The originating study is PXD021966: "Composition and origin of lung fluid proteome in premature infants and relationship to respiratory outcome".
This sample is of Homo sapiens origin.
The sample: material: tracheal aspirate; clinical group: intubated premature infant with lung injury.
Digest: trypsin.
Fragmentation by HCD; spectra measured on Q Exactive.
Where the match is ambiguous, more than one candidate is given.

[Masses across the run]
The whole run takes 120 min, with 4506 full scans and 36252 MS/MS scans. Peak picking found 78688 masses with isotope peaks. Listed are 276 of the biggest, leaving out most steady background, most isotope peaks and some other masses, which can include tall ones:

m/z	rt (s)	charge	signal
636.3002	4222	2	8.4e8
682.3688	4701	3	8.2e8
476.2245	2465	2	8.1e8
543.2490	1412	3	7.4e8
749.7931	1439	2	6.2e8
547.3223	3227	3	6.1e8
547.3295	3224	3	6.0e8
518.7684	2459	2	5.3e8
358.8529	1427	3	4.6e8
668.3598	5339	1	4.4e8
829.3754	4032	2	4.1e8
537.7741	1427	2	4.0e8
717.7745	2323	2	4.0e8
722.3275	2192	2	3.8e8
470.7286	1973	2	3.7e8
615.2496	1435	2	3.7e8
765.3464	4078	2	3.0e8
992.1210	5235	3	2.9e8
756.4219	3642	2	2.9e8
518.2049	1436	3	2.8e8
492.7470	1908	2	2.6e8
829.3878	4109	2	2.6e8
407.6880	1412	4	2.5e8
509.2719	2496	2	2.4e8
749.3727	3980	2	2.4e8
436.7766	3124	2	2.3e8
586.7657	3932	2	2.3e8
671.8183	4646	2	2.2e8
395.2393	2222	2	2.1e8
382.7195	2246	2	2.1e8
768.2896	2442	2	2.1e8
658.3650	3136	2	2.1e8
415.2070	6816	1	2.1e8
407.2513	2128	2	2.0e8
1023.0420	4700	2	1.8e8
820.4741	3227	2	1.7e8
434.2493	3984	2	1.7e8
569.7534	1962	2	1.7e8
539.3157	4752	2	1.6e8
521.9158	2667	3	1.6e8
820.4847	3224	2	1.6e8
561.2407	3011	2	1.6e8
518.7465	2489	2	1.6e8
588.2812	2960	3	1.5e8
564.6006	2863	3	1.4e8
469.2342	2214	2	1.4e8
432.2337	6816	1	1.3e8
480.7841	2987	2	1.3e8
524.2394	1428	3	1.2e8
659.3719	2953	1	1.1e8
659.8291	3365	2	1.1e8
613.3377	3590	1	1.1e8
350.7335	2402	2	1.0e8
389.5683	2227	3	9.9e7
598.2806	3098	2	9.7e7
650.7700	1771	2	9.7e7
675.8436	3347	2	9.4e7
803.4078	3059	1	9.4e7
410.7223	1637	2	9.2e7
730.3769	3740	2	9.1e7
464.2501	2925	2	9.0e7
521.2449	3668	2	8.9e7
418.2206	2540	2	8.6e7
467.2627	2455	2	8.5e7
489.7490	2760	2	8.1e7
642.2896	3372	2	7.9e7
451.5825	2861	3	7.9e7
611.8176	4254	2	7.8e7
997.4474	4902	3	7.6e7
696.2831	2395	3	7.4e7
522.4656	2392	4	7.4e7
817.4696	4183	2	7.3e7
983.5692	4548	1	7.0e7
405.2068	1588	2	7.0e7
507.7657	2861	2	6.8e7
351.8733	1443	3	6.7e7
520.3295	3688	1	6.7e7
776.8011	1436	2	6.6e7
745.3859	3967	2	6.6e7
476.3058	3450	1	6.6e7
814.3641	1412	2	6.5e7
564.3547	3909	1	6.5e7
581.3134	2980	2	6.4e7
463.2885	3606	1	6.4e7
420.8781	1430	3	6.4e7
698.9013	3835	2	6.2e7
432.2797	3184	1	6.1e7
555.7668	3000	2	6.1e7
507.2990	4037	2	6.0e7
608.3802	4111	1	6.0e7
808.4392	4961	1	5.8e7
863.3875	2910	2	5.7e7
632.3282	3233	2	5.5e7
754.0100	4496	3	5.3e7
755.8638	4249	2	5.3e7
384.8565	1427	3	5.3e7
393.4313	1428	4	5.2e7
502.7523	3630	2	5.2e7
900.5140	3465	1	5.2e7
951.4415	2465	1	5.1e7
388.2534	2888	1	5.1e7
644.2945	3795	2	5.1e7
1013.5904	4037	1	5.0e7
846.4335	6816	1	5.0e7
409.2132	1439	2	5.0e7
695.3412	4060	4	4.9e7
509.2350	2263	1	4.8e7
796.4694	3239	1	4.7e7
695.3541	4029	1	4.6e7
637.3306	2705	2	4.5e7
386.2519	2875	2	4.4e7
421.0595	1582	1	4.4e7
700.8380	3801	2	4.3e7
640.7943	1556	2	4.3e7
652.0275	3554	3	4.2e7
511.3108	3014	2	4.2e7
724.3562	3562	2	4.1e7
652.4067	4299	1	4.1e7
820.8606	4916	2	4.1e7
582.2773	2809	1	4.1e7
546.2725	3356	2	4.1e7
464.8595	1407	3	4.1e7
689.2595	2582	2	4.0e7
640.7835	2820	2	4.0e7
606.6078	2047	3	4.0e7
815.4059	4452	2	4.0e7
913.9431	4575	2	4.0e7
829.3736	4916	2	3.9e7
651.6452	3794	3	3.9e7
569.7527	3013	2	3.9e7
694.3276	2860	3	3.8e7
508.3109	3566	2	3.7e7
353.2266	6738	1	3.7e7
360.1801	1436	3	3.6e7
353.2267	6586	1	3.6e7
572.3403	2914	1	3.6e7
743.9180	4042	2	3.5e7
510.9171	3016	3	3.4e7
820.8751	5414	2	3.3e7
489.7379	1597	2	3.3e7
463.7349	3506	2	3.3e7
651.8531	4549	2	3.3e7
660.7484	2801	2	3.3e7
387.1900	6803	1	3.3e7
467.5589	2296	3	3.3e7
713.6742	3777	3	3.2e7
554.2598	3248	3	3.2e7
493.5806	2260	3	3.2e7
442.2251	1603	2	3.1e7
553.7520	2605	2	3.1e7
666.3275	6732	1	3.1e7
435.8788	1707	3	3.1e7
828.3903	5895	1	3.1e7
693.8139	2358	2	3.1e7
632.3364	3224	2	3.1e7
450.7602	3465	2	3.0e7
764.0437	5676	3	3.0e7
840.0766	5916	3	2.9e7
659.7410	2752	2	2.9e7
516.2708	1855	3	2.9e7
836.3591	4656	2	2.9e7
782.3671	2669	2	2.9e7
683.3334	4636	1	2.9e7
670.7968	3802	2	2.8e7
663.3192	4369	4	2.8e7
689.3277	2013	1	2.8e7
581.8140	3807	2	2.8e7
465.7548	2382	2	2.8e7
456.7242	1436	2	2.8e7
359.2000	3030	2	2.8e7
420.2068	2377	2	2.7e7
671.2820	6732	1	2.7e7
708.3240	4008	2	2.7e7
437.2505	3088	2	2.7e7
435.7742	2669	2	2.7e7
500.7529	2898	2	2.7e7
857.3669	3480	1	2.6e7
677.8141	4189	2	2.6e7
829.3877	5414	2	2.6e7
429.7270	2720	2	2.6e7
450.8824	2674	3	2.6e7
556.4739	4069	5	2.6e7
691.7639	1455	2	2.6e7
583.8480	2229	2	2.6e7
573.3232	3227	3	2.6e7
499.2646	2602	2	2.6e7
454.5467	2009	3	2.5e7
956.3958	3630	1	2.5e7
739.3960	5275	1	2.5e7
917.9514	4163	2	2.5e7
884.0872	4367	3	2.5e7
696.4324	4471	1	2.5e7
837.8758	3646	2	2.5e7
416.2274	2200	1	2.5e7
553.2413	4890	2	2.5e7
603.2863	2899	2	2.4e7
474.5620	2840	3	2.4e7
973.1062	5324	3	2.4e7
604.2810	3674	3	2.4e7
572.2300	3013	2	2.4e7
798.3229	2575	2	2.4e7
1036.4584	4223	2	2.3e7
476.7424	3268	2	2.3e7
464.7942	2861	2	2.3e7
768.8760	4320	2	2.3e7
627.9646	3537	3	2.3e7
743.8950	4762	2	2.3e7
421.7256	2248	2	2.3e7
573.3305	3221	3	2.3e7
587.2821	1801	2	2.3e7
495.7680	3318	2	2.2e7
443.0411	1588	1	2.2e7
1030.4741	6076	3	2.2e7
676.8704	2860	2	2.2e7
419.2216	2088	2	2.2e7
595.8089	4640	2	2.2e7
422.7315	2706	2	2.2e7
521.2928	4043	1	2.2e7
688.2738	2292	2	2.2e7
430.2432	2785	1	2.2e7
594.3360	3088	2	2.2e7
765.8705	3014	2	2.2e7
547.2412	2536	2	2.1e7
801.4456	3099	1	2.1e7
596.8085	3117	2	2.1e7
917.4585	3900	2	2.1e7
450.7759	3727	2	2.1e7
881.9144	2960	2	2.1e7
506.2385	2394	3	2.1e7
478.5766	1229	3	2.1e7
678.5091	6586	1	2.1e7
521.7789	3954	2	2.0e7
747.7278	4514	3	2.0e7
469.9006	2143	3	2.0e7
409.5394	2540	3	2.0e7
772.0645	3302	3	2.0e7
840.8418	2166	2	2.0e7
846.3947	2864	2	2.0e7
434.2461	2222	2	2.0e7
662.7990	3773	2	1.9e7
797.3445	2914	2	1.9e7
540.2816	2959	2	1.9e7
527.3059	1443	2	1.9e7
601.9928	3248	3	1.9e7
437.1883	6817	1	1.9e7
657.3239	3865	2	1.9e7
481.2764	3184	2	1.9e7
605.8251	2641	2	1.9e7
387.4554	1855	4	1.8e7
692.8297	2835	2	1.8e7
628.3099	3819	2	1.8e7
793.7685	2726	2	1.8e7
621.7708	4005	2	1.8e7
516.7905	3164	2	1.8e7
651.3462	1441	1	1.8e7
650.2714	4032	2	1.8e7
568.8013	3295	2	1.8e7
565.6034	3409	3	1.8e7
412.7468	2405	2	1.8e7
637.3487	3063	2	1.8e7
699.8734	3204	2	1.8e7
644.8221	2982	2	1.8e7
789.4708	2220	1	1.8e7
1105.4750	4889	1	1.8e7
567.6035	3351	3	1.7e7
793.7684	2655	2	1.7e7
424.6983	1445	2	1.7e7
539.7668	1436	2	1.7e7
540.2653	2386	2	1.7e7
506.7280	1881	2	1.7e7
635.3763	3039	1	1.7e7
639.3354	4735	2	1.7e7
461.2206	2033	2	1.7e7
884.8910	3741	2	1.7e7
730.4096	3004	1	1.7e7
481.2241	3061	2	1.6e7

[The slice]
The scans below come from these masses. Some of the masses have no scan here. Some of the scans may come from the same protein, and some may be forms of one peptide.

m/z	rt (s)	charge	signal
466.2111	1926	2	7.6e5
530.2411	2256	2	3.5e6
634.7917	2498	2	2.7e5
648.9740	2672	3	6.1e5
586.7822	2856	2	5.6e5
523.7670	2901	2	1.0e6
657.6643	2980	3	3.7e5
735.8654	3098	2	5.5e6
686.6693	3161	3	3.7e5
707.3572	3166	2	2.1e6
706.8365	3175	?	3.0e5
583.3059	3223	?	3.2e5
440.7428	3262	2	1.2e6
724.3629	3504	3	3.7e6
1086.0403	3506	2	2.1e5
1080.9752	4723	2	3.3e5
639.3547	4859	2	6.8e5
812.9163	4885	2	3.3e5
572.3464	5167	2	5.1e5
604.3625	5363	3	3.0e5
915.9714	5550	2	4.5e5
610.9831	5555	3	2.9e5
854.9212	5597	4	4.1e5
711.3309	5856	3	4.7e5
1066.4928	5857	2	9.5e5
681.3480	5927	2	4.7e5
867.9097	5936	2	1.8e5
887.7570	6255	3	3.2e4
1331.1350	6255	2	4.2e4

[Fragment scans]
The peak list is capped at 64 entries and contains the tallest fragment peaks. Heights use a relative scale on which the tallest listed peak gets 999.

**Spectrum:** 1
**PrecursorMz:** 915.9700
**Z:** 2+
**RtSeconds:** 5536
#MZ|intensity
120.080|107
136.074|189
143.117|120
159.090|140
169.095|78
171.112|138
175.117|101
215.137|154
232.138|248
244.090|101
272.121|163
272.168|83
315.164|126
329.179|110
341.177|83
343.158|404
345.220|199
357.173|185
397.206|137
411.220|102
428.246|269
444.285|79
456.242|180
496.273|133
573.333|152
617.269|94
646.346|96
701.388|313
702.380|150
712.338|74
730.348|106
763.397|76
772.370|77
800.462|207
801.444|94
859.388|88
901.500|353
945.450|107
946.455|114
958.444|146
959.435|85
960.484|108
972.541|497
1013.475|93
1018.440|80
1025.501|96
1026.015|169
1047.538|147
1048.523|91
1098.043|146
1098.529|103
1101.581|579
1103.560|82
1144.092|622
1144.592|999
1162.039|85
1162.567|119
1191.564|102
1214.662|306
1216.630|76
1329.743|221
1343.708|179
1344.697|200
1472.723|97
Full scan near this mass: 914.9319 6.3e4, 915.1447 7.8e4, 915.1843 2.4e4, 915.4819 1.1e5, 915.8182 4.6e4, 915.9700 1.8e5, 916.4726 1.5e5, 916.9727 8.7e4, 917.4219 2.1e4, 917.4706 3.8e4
Ions assigned: y1 (175.117), y2 (232.138), y3 (345.220), y4 (444.285), y5 (573.333), y6 (701.388), y7 (800.462), y8 (901.500), y9 (972.541), y10 (1101.581), y11 (1214.662), y12 (1343.708), y13 (1472.723), b2 (171.112), b6 (617.269), b7 (730.348), b8 (859.388), b4-H2O (341.177), b7-H2O (712.338), b10-H2O (1013.475), a2 (143.117), internal TVQ (329.179), internal VQE (357.173), internal VQEV (456.242)
Candidates: {"AVSTEELEATVQEVLGR": "99%"}
Protein: Small integral membrane protein 22 (SMIM22, K7EJ46)

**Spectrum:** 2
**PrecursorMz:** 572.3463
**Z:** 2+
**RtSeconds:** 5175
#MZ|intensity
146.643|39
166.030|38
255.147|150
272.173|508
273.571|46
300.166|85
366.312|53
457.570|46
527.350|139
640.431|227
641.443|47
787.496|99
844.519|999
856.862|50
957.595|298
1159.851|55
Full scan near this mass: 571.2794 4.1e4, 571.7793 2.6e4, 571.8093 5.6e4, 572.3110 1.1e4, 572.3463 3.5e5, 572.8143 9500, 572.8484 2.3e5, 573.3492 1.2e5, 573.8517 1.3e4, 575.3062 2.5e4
Ions assigned: y5 (527.350), y6 (640.431), y7 (787.496), y8 (844.519), y9 (957.595), b2 (300.166), a2 (272.173)
Candidates: {"WLGFLGPIIK": "99%"}
Protein: Ceruloplasmin (CP, P00450)

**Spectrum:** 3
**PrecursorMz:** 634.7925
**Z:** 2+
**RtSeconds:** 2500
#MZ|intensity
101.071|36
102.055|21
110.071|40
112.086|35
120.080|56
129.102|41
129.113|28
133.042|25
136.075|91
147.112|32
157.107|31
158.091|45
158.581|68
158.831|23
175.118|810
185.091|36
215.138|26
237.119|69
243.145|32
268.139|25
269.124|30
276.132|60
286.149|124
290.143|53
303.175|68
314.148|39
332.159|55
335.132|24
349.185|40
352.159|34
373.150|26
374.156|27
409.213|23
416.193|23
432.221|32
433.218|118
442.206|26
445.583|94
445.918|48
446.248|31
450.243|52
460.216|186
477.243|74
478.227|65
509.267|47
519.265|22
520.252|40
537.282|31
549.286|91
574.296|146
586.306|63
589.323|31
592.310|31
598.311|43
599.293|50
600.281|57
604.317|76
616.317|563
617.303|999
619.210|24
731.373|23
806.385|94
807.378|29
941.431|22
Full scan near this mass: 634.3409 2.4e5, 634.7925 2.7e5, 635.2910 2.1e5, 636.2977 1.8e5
Ions assigned: -
Candidates: unknown

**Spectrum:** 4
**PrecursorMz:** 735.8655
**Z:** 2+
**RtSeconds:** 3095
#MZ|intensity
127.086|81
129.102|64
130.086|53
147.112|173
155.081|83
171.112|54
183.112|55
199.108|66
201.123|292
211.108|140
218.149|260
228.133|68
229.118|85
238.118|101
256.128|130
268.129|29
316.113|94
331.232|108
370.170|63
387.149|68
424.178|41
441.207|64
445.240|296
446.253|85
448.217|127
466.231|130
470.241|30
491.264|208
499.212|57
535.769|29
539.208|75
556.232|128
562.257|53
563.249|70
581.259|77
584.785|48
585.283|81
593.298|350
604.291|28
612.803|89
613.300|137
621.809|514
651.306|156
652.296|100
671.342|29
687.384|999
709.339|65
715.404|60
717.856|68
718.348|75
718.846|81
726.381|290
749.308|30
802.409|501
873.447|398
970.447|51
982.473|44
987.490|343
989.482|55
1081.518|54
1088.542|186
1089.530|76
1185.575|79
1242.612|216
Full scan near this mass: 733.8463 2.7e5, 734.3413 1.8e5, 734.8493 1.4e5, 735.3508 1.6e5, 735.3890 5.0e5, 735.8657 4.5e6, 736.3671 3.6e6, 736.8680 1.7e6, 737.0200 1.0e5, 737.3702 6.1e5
Ions assigned: y1 (147.112), y2 (218.149), y3 (331.232), y4 (491.264), y6 (687.384), y7 (802.409), y8 (873.447), y9 (987.490), y10 (1088.542), y11 2+ (593.298), y12 (1242.612), y12 2+ (621.809), y13 2+ (671.342), b2 (229.118), y1-H2O (129.102), y1-NH3 (130.086), y10-H2O 2+ (535.769), y11-NH3 2+ (584.785), y12-H2O 2+ (612.803), y12-NH3 2+ (613.300), b2-H2O (211.108), b3-H2O (268.129), b5-H2O (466.231), b6-NH3 (581.259), b7-H2O (651.306), b7-NH3 (652.296), a2 (201.123), internal GP-CO (127.086), internal GP (155.081), internal PT-CO (171.112), internal PT (199.108), internal GPT-H2O (238.118), internal GPT (256.128), internal GPTN (370.170), internal PVC(cam)L (470.241), internal PTNAD (499.212)
Candidates: {"EVGPTNADPVC(cam)LAK": "99%"}
Protein: Ceruloplasmin (CP, P00450)

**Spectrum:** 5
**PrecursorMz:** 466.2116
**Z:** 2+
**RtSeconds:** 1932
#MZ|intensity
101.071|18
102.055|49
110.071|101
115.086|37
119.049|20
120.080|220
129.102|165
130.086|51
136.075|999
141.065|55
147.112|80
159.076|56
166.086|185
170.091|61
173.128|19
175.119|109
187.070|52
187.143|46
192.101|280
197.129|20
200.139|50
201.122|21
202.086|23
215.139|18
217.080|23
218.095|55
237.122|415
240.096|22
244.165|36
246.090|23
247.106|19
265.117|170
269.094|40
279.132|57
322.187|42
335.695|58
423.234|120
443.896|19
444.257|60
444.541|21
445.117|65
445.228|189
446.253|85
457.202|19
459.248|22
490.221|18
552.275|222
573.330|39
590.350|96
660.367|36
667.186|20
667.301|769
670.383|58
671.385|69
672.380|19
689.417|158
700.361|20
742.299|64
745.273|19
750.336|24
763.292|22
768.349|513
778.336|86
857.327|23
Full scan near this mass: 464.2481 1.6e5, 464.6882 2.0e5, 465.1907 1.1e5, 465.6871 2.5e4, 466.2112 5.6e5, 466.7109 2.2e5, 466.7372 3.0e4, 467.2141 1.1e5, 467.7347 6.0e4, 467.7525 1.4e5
Ions assigned: y1 (175.119), y2 (322.187), y3 (423.234), y4 (552.275), y5 (667.301), y6 (768.349), b2 (265.117), y6-H2O (750.336), b2-H2O (247.106), a2 (237.122), precursor-H2O 2+ (457.202), internal TD (217.080), imm(E) (102.055), imm(F) (120.080), imm(Y) (136.075)
Candidates: {"YTDETFR": "99%"}
Protein: Ceruloplasmin (CP, P00450)

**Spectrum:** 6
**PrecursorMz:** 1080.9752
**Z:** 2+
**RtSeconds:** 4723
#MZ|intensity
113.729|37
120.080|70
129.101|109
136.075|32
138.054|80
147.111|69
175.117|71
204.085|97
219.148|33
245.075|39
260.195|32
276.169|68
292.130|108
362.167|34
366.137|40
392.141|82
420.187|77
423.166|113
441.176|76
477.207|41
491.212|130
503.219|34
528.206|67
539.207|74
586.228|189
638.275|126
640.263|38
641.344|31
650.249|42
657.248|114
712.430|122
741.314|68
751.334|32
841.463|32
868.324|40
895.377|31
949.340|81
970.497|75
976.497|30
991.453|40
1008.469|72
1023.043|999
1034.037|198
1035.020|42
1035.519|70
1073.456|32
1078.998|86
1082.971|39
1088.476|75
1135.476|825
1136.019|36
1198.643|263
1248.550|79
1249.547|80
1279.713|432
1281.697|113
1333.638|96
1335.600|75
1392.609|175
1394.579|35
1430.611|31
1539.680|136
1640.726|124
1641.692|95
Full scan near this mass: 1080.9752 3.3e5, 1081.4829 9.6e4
Ions assigned: y1 (175.117), y5 (650.249), y7 (868.324), y10 (1135.476), y11 (1248.550), y12 (1335.600), y13 (1392.609), y14 (1539.680), y15 (1640.726), b5-H2O (503.219), b7-H2O (751.334), b9-H2O (895.377), b10-H2O (1008.469), imm(F) (120.080), imm(Y) (136.075), y11 13C (1249.547)
Candidates: {"SVNGYTFGSLPGLSMC(cam)AEDR": "90%"}
Protein: Ceruloplasmin (CP, P00450)

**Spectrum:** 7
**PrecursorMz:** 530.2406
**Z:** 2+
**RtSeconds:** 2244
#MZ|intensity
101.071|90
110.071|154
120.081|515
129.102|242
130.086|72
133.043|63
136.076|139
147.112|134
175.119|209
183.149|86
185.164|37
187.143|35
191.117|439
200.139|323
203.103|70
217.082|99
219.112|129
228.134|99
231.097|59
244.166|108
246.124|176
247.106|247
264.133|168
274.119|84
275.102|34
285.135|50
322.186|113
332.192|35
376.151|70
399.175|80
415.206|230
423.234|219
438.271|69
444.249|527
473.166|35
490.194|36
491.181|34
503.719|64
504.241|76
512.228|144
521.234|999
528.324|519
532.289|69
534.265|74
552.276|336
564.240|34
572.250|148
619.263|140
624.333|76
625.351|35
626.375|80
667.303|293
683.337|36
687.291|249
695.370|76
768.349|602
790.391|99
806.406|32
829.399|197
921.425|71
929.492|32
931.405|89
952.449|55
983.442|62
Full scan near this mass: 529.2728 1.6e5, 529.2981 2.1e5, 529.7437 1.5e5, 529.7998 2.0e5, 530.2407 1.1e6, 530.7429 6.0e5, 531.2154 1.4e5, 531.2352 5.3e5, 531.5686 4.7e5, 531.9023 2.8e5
Against scan 5, the neutral mass is about 128.06 Da heavier. Shared peaks include that scan's y1, y2, y3, y4, y5 and y6.
Ions assigned: y1 (175.119), y2 (322.186), y3 (423.234), y4 (552.276), y5 (667.303), y6 (768.349), y7 (931.405), y4-H2O (534.265), b2-H2O (274.119), b2-NH3 (275.102), b3-NH3 (376.151), b4-H2O (490.194), b4-NH3 (491.181), a1 (101.071), a2 (264.133), precursor-H2O 2+ (521.234), internal ET-CO (203.103), internal TD (217.082), internal ET (231.097), imm(F) (120.081), imm(Y) (136.076)
Candidates: {"QYTDETFR": "99%"}
Protein: Ceruloplasmin (CP, P00450)

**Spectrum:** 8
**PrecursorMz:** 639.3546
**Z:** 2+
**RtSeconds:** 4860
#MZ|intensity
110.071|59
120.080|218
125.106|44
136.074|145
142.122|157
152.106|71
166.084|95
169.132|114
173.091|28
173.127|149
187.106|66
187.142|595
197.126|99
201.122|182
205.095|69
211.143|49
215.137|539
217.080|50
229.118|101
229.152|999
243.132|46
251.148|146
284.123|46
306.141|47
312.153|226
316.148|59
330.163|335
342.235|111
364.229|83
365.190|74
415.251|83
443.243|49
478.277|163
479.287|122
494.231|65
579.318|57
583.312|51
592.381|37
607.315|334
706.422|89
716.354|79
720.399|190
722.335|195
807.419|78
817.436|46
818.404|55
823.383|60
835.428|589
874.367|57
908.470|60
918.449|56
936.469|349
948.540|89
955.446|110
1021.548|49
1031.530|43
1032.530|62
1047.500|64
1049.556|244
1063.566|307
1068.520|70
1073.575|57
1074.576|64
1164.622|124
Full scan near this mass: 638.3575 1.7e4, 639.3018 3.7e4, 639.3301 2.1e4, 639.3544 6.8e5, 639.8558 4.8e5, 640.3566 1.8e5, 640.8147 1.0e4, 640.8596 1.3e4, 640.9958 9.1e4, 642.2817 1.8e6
Ions assigned: y6 (706.422), y8 (948.540), y9 (1063.566), b2 (215.137), b3 (330.163), y2-H2O (229.118), b2-H2O (197.126), b3-H2O (312.153), a2 (187.142), imm(F) (120.080)
Candidates: {"TIDELAFKIDL": "35%"}
Protein: Adhesion G-protein coupled receptor G6 (ADGRG6, Q86SQ4), if the peptide is right

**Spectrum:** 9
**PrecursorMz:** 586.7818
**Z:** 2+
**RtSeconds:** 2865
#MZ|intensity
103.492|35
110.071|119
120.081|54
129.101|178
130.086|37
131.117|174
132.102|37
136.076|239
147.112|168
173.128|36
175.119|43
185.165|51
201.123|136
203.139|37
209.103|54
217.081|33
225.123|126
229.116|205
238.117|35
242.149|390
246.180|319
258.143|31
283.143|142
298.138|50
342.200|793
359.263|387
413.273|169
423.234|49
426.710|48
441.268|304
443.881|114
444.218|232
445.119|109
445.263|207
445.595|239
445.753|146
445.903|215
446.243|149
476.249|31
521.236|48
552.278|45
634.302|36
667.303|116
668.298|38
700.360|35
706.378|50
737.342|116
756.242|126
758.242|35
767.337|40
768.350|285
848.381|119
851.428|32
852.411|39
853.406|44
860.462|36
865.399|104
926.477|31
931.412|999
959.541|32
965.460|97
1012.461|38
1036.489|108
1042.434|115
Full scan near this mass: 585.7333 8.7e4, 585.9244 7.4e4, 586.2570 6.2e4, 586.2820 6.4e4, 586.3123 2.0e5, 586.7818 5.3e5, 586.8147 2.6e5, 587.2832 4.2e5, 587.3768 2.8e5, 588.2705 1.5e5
Against scan 7, the neutral mass is about 113.08 Da heavier. The peaks in common include scan 7's y1, y3, y4, y5, y6 and y7.
Ions assigned: y1 (175.119), y3 (423.234), y4 (552.278), y5 (667.303), y6 (768.350), y7 (931.412), b2 (242.149), y8-H2O 2+ (521.236), b2-NH3 (225.123), imm(F) (120.081), imm(Y) (136.076)
Candidates: {"LQYTDETFR": "99%"}
Protein: Ceruloplasmin (CP, P00450)

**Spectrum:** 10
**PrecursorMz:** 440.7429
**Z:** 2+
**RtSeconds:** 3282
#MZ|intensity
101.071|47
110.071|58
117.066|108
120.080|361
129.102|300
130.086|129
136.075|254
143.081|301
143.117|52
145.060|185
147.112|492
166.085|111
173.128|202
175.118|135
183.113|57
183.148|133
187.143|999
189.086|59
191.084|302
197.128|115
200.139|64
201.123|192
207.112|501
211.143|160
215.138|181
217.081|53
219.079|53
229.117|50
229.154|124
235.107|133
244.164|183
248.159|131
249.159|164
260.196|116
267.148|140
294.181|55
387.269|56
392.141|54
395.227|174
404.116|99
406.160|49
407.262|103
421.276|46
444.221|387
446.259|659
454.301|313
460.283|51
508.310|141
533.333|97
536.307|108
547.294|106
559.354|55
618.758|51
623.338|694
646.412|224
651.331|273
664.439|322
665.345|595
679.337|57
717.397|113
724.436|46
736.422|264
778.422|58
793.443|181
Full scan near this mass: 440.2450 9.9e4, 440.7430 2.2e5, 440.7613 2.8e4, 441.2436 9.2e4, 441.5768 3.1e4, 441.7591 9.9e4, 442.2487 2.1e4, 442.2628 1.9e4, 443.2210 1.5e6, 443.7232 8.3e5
Ions assigned: y1 (147.112), y2 (248.159), y3 (395.227), y4 (508.310), y5 (623.338), y6 (736.422), y7 (793.443), b2 (145.060), y1-H2O (129.102), y1-NH3 (130.086), a2 (117.066), imm(F) (120.080)
Candidates: {"SGIDIFTK": "99%"}
Protein: Ceruloplasmin (CP, P00450)

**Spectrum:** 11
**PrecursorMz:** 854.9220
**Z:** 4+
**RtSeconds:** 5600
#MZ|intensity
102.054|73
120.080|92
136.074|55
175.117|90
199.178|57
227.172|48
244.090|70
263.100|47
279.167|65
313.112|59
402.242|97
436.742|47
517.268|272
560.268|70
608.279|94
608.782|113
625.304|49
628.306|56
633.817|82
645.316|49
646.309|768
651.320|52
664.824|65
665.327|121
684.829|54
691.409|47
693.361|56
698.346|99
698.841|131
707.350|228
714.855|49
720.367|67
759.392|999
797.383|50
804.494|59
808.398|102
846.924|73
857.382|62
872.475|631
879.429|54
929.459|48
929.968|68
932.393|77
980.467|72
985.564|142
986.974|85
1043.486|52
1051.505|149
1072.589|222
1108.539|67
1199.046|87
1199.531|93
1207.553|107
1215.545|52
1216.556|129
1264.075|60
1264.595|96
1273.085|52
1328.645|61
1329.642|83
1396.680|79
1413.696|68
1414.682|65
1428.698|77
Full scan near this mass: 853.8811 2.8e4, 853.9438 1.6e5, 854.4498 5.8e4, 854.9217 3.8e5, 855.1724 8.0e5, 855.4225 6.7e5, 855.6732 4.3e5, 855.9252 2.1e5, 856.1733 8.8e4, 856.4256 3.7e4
Ions assigned: y1 (175.117), y3 (402.242), y4 (517.268), y5 (646.309), y6 (759.392), y7 (872.475), y7 2+ (436.742), y8 (985.564), y9 (1072.589), b10 2+ (633.817), b11 (1413.696), b11 2+ (707.350), b15 2+ (929.459), b16 2+ (986.974), b17 2+ (1051.505), b20 2+ (1216.556), b22 2+ (1329.642), b2-H2O 2+ (120.080), b10-NH3 2+ (625.304), b11-H2O 2+ (698.346), b11-NH3 2+ (698.841), b14-H2O 2+ (846.924), b20-H2O 2+ (1207.553), b21-NH3 2+ (1264.595), internal LL-CO (199.178), internal LL (227.172), internal EN (244.090), internal FD (263.100), internal PTVFD (560.268), imm(E) (102.054), imm(Y) (136.074), b15 2+ 13C (929.968)
Candidates: {"QKDVDKEFYLFPTVFDENESLLLEDNIR": "99%"}
Protein: Ceruloplasmin (CP, P00450)

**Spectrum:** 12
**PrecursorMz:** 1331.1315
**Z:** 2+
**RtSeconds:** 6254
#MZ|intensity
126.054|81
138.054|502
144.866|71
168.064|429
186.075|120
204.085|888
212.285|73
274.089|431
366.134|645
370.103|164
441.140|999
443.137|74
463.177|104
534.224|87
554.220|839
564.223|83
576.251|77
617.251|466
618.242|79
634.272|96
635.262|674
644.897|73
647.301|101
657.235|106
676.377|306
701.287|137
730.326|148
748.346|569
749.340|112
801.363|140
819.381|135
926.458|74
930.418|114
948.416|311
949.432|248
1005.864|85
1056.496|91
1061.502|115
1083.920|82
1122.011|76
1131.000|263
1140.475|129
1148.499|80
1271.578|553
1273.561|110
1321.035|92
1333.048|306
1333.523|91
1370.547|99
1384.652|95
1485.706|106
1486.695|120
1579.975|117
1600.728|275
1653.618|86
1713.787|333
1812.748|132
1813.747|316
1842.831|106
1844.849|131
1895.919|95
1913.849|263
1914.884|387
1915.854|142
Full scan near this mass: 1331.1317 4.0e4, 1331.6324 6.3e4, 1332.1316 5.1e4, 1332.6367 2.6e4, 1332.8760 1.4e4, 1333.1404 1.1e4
Ions assigned: y6 (676.377), y8 (926.458), y11 (1271.578), y12 (1384.652), y13 (1485.706), y14 (1600.728), y15 (1713.787), y16 (1842.831), b5 (564.223), b6 (635.262), b7 (748.346), b8 (819.381), b9 (948.416), b10 (1061.502), y17-H2O (1895.919), b6-H2O (617.251), b7-H2O (730.326), b8-H2O (801.363), b9-H2O (930.418), internal AFDE (463.177)
Candidates: {"TAFDEAIAELDTLSEESYKDSTLI": "90%"}
Protein: 14-3-3 protein zeta/delta (YWHAZ, P63104)

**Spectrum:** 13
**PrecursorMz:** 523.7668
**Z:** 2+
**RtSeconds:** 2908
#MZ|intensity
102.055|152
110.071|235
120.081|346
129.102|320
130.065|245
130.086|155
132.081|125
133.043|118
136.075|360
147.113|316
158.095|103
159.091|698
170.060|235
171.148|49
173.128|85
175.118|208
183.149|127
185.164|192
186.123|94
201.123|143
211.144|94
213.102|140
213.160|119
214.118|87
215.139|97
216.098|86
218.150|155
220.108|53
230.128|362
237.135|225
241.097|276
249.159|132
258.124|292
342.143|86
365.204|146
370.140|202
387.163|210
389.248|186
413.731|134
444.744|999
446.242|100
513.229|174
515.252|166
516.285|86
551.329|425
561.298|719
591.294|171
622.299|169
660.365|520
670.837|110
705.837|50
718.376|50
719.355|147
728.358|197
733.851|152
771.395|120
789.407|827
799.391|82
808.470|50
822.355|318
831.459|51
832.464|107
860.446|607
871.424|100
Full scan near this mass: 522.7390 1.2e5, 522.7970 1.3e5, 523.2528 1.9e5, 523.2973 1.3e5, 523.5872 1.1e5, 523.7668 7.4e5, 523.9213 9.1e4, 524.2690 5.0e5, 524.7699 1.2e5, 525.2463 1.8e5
Ions assigned: y1 (175.118), y3 (389.248), y5 (561.298), y6 (660.365), y7 (789.407), y8 (860.446), b2 (258.124), b3 (387.163), y7-H2O (771.395), a2 (230.128), precursor-NH3 2+ (515.252), imm(E) (102.055), imm(W) (159.091)
Candidates: {"WAEVGDTIR": "99%"}
Protein: Ceruloplasmin (CP, P00450)

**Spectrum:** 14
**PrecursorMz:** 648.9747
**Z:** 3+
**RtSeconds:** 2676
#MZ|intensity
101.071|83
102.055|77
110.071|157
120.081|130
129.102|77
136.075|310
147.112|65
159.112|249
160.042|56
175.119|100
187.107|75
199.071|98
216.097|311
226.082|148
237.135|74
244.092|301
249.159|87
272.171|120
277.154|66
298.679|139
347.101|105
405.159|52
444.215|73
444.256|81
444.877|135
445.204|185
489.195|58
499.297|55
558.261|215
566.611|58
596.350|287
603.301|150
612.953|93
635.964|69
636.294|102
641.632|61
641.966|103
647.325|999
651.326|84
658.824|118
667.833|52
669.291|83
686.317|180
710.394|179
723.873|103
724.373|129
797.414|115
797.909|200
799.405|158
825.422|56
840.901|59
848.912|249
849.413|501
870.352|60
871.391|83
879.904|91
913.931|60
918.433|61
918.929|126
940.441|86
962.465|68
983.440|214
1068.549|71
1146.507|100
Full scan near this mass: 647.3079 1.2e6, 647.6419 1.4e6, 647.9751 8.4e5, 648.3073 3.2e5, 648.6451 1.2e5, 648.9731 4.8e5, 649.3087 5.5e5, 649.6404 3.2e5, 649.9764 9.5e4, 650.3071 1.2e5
Ions assigned: y1 (175.119), y4 (444.215), y5 (558.261), y6 (686.317), y7 (799.405), y8 (962.465), y15 2+ (879.904), b2 (187.107), b8 (870.352), b9 (983.440), b10 (1146.507), y15-NH3 2+ (871.391), a2 (159.112), imm(Q) (101.071), imm(E) (102.055), imm(H) (110.071), imm(Y) (136.075)
Candidates: {"SVDTEHSNIYLQNGPDR": "99%"}
Protein: Ceruloplasmin (CP, P00450)

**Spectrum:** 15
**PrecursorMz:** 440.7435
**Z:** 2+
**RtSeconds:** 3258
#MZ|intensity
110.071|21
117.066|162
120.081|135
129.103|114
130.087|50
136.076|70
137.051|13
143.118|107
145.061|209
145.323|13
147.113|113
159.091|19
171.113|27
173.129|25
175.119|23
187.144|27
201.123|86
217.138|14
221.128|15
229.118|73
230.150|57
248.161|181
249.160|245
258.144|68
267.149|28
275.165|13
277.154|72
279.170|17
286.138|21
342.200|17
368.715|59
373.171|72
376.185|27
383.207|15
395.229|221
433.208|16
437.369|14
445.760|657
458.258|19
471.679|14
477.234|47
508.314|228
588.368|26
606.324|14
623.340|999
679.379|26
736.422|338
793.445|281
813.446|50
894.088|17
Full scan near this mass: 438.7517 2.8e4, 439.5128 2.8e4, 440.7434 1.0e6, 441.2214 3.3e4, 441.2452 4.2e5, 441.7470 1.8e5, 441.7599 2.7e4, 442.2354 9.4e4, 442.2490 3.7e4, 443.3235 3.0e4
Same precursor as scan 10 and at about the same time. Shared peaks include that scan's b2, y1, y2, y3, y4, y5, y6 and y7.
Ions assigned: y1 (147.113), y2 (248.161), y3 (395.229), y4 (508.314), y5 (623.340), y6 (736.422), y6 2+ (368.715), y7 (793.445), b2 (145.061), b3 (258.144), b4 (373.171), y1-H2O (129.103), y1-NH3 (130.087), a2 (117.066), a3 (230.150), internal GI-CO (143.118), internal GI (171.113), internal ID-CO (201.123), internal ID (229.118), internal GID (286.138), internal IDI (342.200), internal DIF (376.185), internal DIFT (477.234), imm(F) (120.081)
Candidates: {"SGIDIFTK": "99%"}
Protein: Ceruloplasmin (CP, P00450)

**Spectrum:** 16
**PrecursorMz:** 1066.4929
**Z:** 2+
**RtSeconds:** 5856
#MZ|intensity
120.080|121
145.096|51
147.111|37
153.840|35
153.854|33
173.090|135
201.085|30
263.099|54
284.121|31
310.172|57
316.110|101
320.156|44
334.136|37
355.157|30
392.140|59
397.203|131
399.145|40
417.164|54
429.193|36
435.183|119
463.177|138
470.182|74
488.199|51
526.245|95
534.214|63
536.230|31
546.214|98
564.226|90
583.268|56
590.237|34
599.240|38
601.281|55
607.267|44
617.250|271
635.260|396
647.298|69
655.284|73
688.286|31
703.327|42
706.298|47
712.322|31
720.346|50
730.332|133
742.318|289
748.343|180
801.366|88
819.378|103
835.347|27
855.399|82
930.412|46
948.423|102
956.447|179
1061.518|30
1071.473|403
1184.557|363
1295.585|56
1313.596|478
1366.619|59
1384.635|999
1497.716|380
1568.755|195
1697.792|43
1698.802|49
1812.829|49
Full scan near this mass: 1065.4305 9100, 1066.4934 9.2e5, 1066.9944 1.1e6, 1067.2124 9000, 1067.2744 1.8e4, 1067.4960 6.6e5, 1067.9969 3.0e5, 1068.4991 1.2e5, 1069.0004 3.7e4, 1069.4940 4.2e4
Compared with scan 12, this peptide measures about 529.28 Da lighter. Shared peaks include that scan's b5, b6, b7, b8 and b9. Moved by the same mass: that scan's y11 to 742.318 (y6 here), y13 to 956.447 (y8 here), y14 to 1071.473 (y9 here).
Ions assigned: y1 (147.111), y2 (310.172), y3 (397.203), y4 (526.245), y5 (655.284), y6 (742.318), y7 (855.399), y8 (956.447), y9 (1071.473), y10 (1184.557), y11 (1313.596), y12 (1384.635), y13 (1497.716), y14 (1568.755), y15 (1697.792), y16 (1812.829), b2 (173.090), b3 (320.156), b4 (435.183), b5 (564.226), b6 (635.260), b7 (748.343), b8 (819.378), b9 (948.423), y11-H2O (1295.585), y12-H2O (1366.619), b5-H2O (546.214), b6-H2O (617.250), b7-H2O (730.332), b8-H2O (801.366), b9-H2O (930.412), a2 (145.096), a5 (536.230), a6 (607.267), a7 (720.346), internal EA (201.085), internal FD (263.099), internal DEA (316.110), internal AFD (334.136), internal FDE (392.140), internal DEAI (429.193), internal AFDE (463.177), imm(F) (120.080), y15 13C (1698.802)
Candidates: {"TAFDEAIAELDTLSEESYK": "99%"}
Protein: 14-3-3 protein zeta/delta (YWHAZ, P63104)

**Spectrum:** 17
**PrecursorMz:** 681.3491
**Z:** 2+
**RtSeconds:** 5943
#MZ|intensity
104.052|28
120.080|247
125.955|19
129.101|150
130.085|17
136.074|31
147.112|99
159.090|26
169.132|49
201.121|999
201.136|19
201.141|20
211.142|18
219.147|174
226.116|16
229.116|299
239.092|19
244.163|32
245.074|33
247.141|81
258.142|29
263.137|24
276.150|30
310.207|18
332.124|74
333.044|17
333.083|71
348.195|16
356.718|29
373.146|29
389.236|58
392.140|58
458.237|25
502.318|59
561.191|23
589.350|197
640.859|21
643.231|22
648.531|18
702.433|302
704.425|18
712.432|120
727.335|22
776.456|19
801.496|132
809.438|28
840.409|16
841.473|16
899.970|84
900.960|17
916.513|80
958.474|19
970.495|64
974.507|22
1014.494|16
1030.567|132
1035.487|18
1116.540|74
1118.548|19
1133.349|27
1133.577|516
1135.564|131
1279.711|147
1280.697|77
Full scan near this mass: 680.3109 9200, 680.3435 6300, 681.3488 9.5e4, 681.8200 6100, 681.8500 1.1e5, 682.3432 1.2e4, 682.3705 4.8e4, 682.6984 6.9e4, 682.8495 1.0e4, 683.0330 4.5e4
Ions assigned: y1 (147.112), y2 (276.150), y3 (389.236), y4 (502.318), y5 (589.350), y6 (702.433), y7 (801.496), y9 (1030.567), y10 (1133.577), b2 (229.116), b3 (332.124), b5 (561.191), y1-H2O (129.101), y1-NH3 (130.085), y2-H2O (258.142), y10-NH3 (1116.540), b6-NH3 (643.231), a2 (201.121), internal CND (333.083)
Candidates: {"DICNDVLSLLEK": "99%"}
Protein: 14-3-3 protein zeta/delta (YWHAZ, P63104)

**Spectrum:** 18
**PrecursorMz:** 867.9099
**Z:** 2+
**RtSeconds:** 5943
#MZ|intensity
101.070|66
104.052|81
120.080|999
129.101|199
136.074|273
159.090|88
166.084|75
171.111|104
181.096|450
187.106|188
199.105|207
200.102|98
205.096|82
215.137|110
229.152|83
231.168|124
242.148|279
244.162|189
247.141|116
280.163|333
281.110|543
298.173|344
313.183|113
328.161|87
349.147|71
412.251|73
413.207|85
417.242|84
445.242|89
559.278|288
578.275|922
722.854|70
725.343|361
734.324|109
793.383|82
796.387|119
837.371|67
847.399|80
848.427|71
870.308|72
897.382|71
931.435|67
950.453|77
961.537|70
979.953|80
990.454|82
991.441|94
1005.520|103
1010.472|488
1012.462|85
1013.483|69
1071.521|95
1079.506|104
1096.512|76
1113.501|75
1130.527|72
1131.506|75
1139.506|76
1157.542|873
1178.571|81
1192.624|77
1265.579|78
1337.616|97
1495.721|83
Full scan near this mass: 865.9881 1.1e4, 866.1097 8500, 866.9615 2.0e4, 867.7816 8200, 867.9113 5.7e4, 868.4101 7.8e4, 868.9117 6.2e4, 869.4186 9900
Ions assigned: y2 (281.110), y5 (578.275), y6 (725.343), b6 (734.324), b7 (897.382), b8 (1010.472), b9 (1157.542), b11-H2O (1337.616), a2 (187.106), internal PT-CO (171.111), internal PT-H2O (181.096), internal PT (199.105), internal VF (247.141), internal PTV-H2O (280.163), internal PTV (298.173), internal FPTV (445.242), imm(F) (120.080), imm(Y) (136.074)
Candidates: {"DVDKEFYLFPTVFD": "75%"}
Protein: Ceruloplasmin (CP, P00450), if the peptide is right

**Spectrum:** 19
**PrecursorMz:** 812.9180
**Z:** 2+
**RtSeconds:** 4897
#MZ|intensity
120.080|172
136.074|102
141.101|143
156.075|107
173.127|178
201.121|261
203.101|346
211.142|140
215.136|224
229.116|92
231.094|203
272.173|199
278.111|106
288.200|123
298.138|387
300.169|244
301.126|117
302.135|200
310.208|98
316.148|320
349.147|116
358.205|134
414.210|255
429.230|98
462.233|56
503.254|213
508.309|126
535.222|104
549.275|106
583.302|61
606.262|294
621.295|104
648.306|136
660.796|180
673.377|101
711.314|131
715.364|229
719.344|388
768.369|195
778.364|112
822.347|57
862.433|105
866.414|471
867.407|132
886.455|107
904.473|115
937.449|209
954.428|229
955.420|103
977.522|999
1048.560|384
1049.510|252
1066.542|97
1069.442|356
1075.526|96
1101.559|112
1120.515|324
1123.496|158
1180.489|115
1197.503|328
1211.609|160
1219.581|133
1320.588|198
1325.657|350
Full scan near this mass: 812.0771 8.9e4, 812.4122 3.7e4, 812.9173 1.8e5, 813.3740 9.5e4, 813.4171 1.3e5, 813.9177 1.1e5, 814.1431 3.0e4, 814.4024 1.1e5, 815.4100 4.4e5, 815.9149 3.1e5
Ions assigned: y4 (508.309), y9 (977.522), y10 (1048.560), y11 (1211.609), y12 (1325.657), b2 (300.169), b3 (414.210), b5 (648.306), a2 (272.173), internal NYA (349.147), internal WNYA (535.222), internal PSGIDI (583.302), imm(F) (120.080), imm(Y) (136.074)
Candidates: {"IWNYAPSGIDIFTK": "85%"}
Protein: Ceruloplasmin (CP, P00450)

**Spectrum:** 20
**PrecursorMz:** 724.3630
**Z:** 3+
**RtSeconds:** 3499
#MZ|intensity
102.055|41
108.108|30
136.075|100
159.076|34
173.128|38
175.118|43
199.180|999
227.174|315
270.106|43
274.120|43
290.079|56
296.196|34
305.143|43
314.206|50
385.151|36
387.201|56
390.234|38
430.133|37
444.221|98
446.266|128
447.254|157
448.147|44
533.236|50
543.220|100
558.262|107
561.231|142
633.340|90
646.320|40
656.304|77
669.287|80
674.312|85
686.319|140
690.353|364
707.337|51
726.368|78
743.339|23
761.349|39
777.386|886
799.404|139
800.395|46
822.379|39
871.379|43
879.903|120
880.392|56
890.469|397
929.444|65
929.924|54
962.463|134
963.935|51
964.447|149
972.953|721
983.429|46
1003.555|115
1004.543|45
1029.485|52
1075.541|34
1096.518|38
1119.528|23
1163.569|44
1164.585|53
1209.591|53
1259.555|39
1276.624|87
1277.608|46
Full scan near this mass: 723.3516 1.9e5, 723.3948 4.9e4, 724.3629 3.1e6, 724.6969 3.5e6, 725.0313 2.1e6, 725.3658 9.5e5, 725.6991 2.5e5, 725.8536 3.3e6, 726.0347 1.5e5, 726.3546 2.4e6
Against scan 14, the neutral mass is about 226.16 Da heavier. Shared peaks include scan 14's y1, y4, y5, y6, y7, y8 and y15 2+. Shifted by that mass: that scan's b8 to 1096.518 (b10 here), b9 to 1209.591 (b11 here).
Ions assigned: y1 (175.118), y3 (387.201), y4 (444.221), y5 (558.262), y6 (686.319), y7 (799.404), y8 (962.463), y9 (1075.541), y11 (1276.624), y12 2+ (707.337), y14 2+ (822.379), y15 2+ (879.903), y16 2+ (929.444), y17 2+ (972.953), y18 2+ (1029.485), b2 (227.174), b3 (314.206), b10 (1096.518), b11 (1209.591), y6-NH3 (669.287), y15-NH3 2+ (871.379), y17-H2O 2+ (963.935), y17-NH3 2+ (964.447), b3-H2O (296.196), a2 (199.180), internal GPD (270.106), internal IYL (390.234), imm(E) (102.055), imm(Y) (136.075)
Candidates: {"LISVDTEHSNIYLQNGPDR": "99%"}
Protein: Ceruloplasmin (CP, P00450)

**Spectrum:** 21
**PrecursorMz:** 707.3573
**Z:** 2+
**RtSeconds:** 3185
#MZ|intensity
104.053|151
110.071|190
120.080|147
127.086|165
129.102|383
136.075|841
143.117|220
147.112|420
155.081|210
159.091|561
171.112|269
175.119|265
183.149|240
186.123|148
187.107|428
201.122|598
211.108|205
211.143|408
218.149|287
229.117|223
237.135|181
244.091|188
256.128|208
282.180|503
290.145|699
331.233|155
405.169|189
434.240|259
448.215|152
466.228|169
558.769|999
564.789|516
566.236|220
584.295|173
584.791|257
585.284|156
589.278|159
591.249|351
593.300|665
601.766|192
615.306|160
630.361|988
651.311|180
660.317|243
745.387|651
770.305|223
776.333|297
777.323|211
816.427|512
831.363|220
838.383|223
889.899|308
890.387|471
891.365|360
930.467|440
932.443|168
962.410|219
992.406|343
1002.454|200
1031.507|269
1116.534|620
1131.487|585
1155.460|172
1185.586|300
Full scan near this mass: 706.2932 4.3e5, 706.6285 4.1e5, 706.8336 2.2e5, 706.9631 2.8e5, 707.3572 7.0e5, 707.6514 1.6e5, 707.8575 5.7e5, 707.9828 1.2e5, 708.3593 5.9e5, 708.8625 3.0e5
Against scan 4, this peptide measures about 57.02 Da lighter. Recurring here: that scan's b2, y1, y2 and y3. Moved by the same mass: scan 4's y4 to 434.240, y6 to 630.361, y7 to 745.387, y8 to 816.427, y9 to 930.467.
Ions assigned: y1 (147.112), y2 (218.149), y3 (331.233), y4 (434.240), y6 (630.361), y7 (745.387), y8 (816.427), y9 (930.467), y10 (1031.507), y11 2+ (564.789), y12 (1185.586), y12 2+ (593.300), b2 (229.117), y1-H2O (129.102), y12-H2O 2+ (584.295), y12-NH3 2+ (584.791), b2-H2O (211.108), b5-H2O (466.228), b7-H2O (651.311), a2 (201.122), internal GPT (256.128)
Candidates: {"EVGPTNADPVCLAK": "99%"}
Protein: Ceruloplasmin (CP, P00450)

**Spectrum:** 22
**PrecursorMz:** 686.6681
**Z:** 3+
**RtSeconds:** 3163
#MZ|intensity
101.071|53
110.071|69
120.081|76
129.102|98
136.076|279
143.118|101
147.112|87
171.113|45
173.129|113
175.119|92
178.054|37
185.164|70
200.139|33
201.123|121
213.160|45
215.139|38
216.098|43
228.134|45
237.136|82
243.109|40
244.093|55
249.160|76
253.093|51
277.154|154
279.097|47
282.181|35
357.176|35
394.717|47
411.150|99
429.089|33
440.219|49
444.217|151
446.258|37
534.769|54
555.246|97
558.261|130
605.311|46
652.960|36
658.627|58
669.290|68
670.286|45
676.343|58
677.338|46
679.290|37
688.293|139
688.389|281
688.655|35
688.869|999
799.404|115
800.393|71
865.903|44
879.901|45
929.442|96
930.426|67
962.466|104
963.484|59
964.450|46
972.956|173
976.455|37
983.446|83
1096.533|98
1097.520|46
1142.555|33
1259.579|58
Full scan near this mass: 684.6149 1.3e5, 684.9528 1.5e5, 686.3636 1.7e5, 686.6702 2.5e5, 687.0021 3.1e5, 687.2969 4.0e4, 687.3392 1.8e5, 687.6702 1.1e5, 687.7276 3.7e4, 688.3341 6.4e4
Compared with scan 14, this peptide measures about 113.08 Da heavier. The peaks in common include scan 14's y1, y4, y5, y7, y8 and y15 2+. Shifted by that mass: scan 14's b8 to 983.446 (b9 here), b9 to 1096.533 (b10 here), b10 to 1259.579 (b11 here).
Ions assigned: y1 (175.119), y4 (444.217), y5 (558.261), y7 (799.404), y8 (962.466), y15 2+ (879.901), y16 2+ (929.442), y17 2+ (972.956), b2 (201.123), b9 (983.446), b10 (1096.533), b11 (1259.579), y6-NH3 (669.290), y17-NH3 2+ (964.450), b3-H2O (282.181), a2 (173.129), imm(Q) (101.071), imm(H) (110.071), imm(Y) (136.076)
Candidates: {"ISVDTEHSNIYLQNGPDR": "99%"}
Protein: Ceruloplasmin (CP, P00450)

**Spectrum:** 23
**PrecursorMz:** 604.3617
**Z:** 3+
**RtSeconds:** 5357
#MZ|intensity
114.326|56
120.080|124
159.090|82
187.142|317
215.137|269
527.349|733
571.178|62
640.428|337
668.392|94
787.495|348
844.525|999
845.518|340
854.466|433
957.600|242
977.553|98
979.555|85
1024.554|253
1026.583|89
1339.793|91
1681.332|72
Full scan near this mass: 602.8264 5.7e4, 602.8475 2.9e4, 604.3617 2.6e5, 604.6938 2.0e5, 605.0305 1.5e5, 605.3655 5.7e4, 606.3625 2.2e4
Against scan 2, the neutral mass is about 667.39 Da heavier. Recurring here: scan 2's y5, y6, y7, y8 and y9.
Ions assigned: y3 2+ (187.142), y5 (527.349), y6 (640.428), y7 (787.495), y8 (844.525), y9 (957.600), y12 (1339.793), b2 (215.137), b6 (668.392), b7 (854.466), b9 (1024.554), imm(F) (120.080), imm(W) (159.090)
Candidates: {"TIEKPVWLGFLGPIIK": "99%"}
Protein: Ceruloplasmin (CP, P00450)

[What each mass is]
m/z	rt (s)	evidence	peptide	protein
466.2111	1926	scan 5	YTDETFR	CP
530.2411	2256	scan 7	QYTDETFR	CP
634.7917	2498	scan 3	unknown	-
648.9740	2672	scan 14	SVDTEHSNIYLQNGPDR	CP
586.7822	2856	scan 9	LQYTDETFR	CP
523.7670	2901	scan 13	WAEVGDTIR	CP
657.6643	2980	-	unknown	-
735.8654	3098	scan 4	EVGPTNADPVC(cam)LAK	CP
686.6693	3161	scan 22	ISVDTEHSNIYLQNGPDR	CP
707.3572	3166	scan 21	EVGPTNADPVCLAK	CP
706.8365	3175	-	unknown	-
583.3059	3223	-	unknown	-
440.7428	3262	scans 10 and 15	SGIDIFTK	CP
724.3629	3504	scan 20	LISVDTEHSNIYLQNGPDR	CP
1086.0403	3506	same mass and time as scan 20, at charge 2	LISVDTEHSNIYLQNGPDR	CP
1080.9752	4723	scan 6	SVNGYTFGSLPGLSMC(cam)AEDR	CP
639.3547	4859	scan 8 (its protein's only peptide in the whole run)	TIDELAFKIDL (only a guess)	ADGRG6, if the peptide is right (rests on one peptide)
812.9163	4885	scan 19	IWNYAPSGIDIFTK	CP
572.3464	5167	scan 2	WLGFLGPIIK	CP
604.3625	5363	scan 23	TIEKPVWLGFLGPIIK	CP
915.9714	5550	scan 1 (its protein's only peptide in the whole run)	AVSTEELEATVQEVLGR	SMIM22 (rests on one peptide)
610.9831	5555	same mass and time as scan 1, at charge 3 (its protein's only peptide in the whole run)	AVSTEELEATVQEVLGR	SMIM22 (rests on one peptide)
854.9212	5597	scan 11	QKDVDKEFYLFPTVFDENESLLLEDNIR	CP
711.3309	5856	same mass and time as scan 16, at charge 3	TAFDEAIAELDTLSEESYK	YWHAZ
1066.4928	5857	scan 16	TAFDEAIAELDTLSEESYK	YWHAZ
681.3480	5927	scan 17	DICNDVLSLLEK	YWHAZ
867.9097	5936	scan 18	DVDKEFYLFPTVFD (uncertain)	CP, if the peptide is right
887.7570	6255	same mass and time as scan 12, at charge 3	TAFDEAIAELDTLSEESYKDSTLI	YWHAZ
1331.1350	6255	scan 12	TAFDEAIAELDTLSEESYKDSTLI	YWHAZ

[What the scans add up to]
- Scans 2, 4, 5, 6, 7, 9, 10, 11, 13, 14, 15, 19, 20, 21, 22 and 23: 14 peptides of Ceruloplasmin (CP, P00450). These scans cover residues 44-62, 73-81, 83-98, 261-280, 382-395, 454-462, 524-537 and 571-598 of its 1065 residues. Scan 18 may belong here too.
- Scans 12, 16 and 17: 3 peptides of 14-3-3 protein zeta/delta (YWHAZ, P63104). These scans cover residues 92-103 and 194-217 of its 245 residues.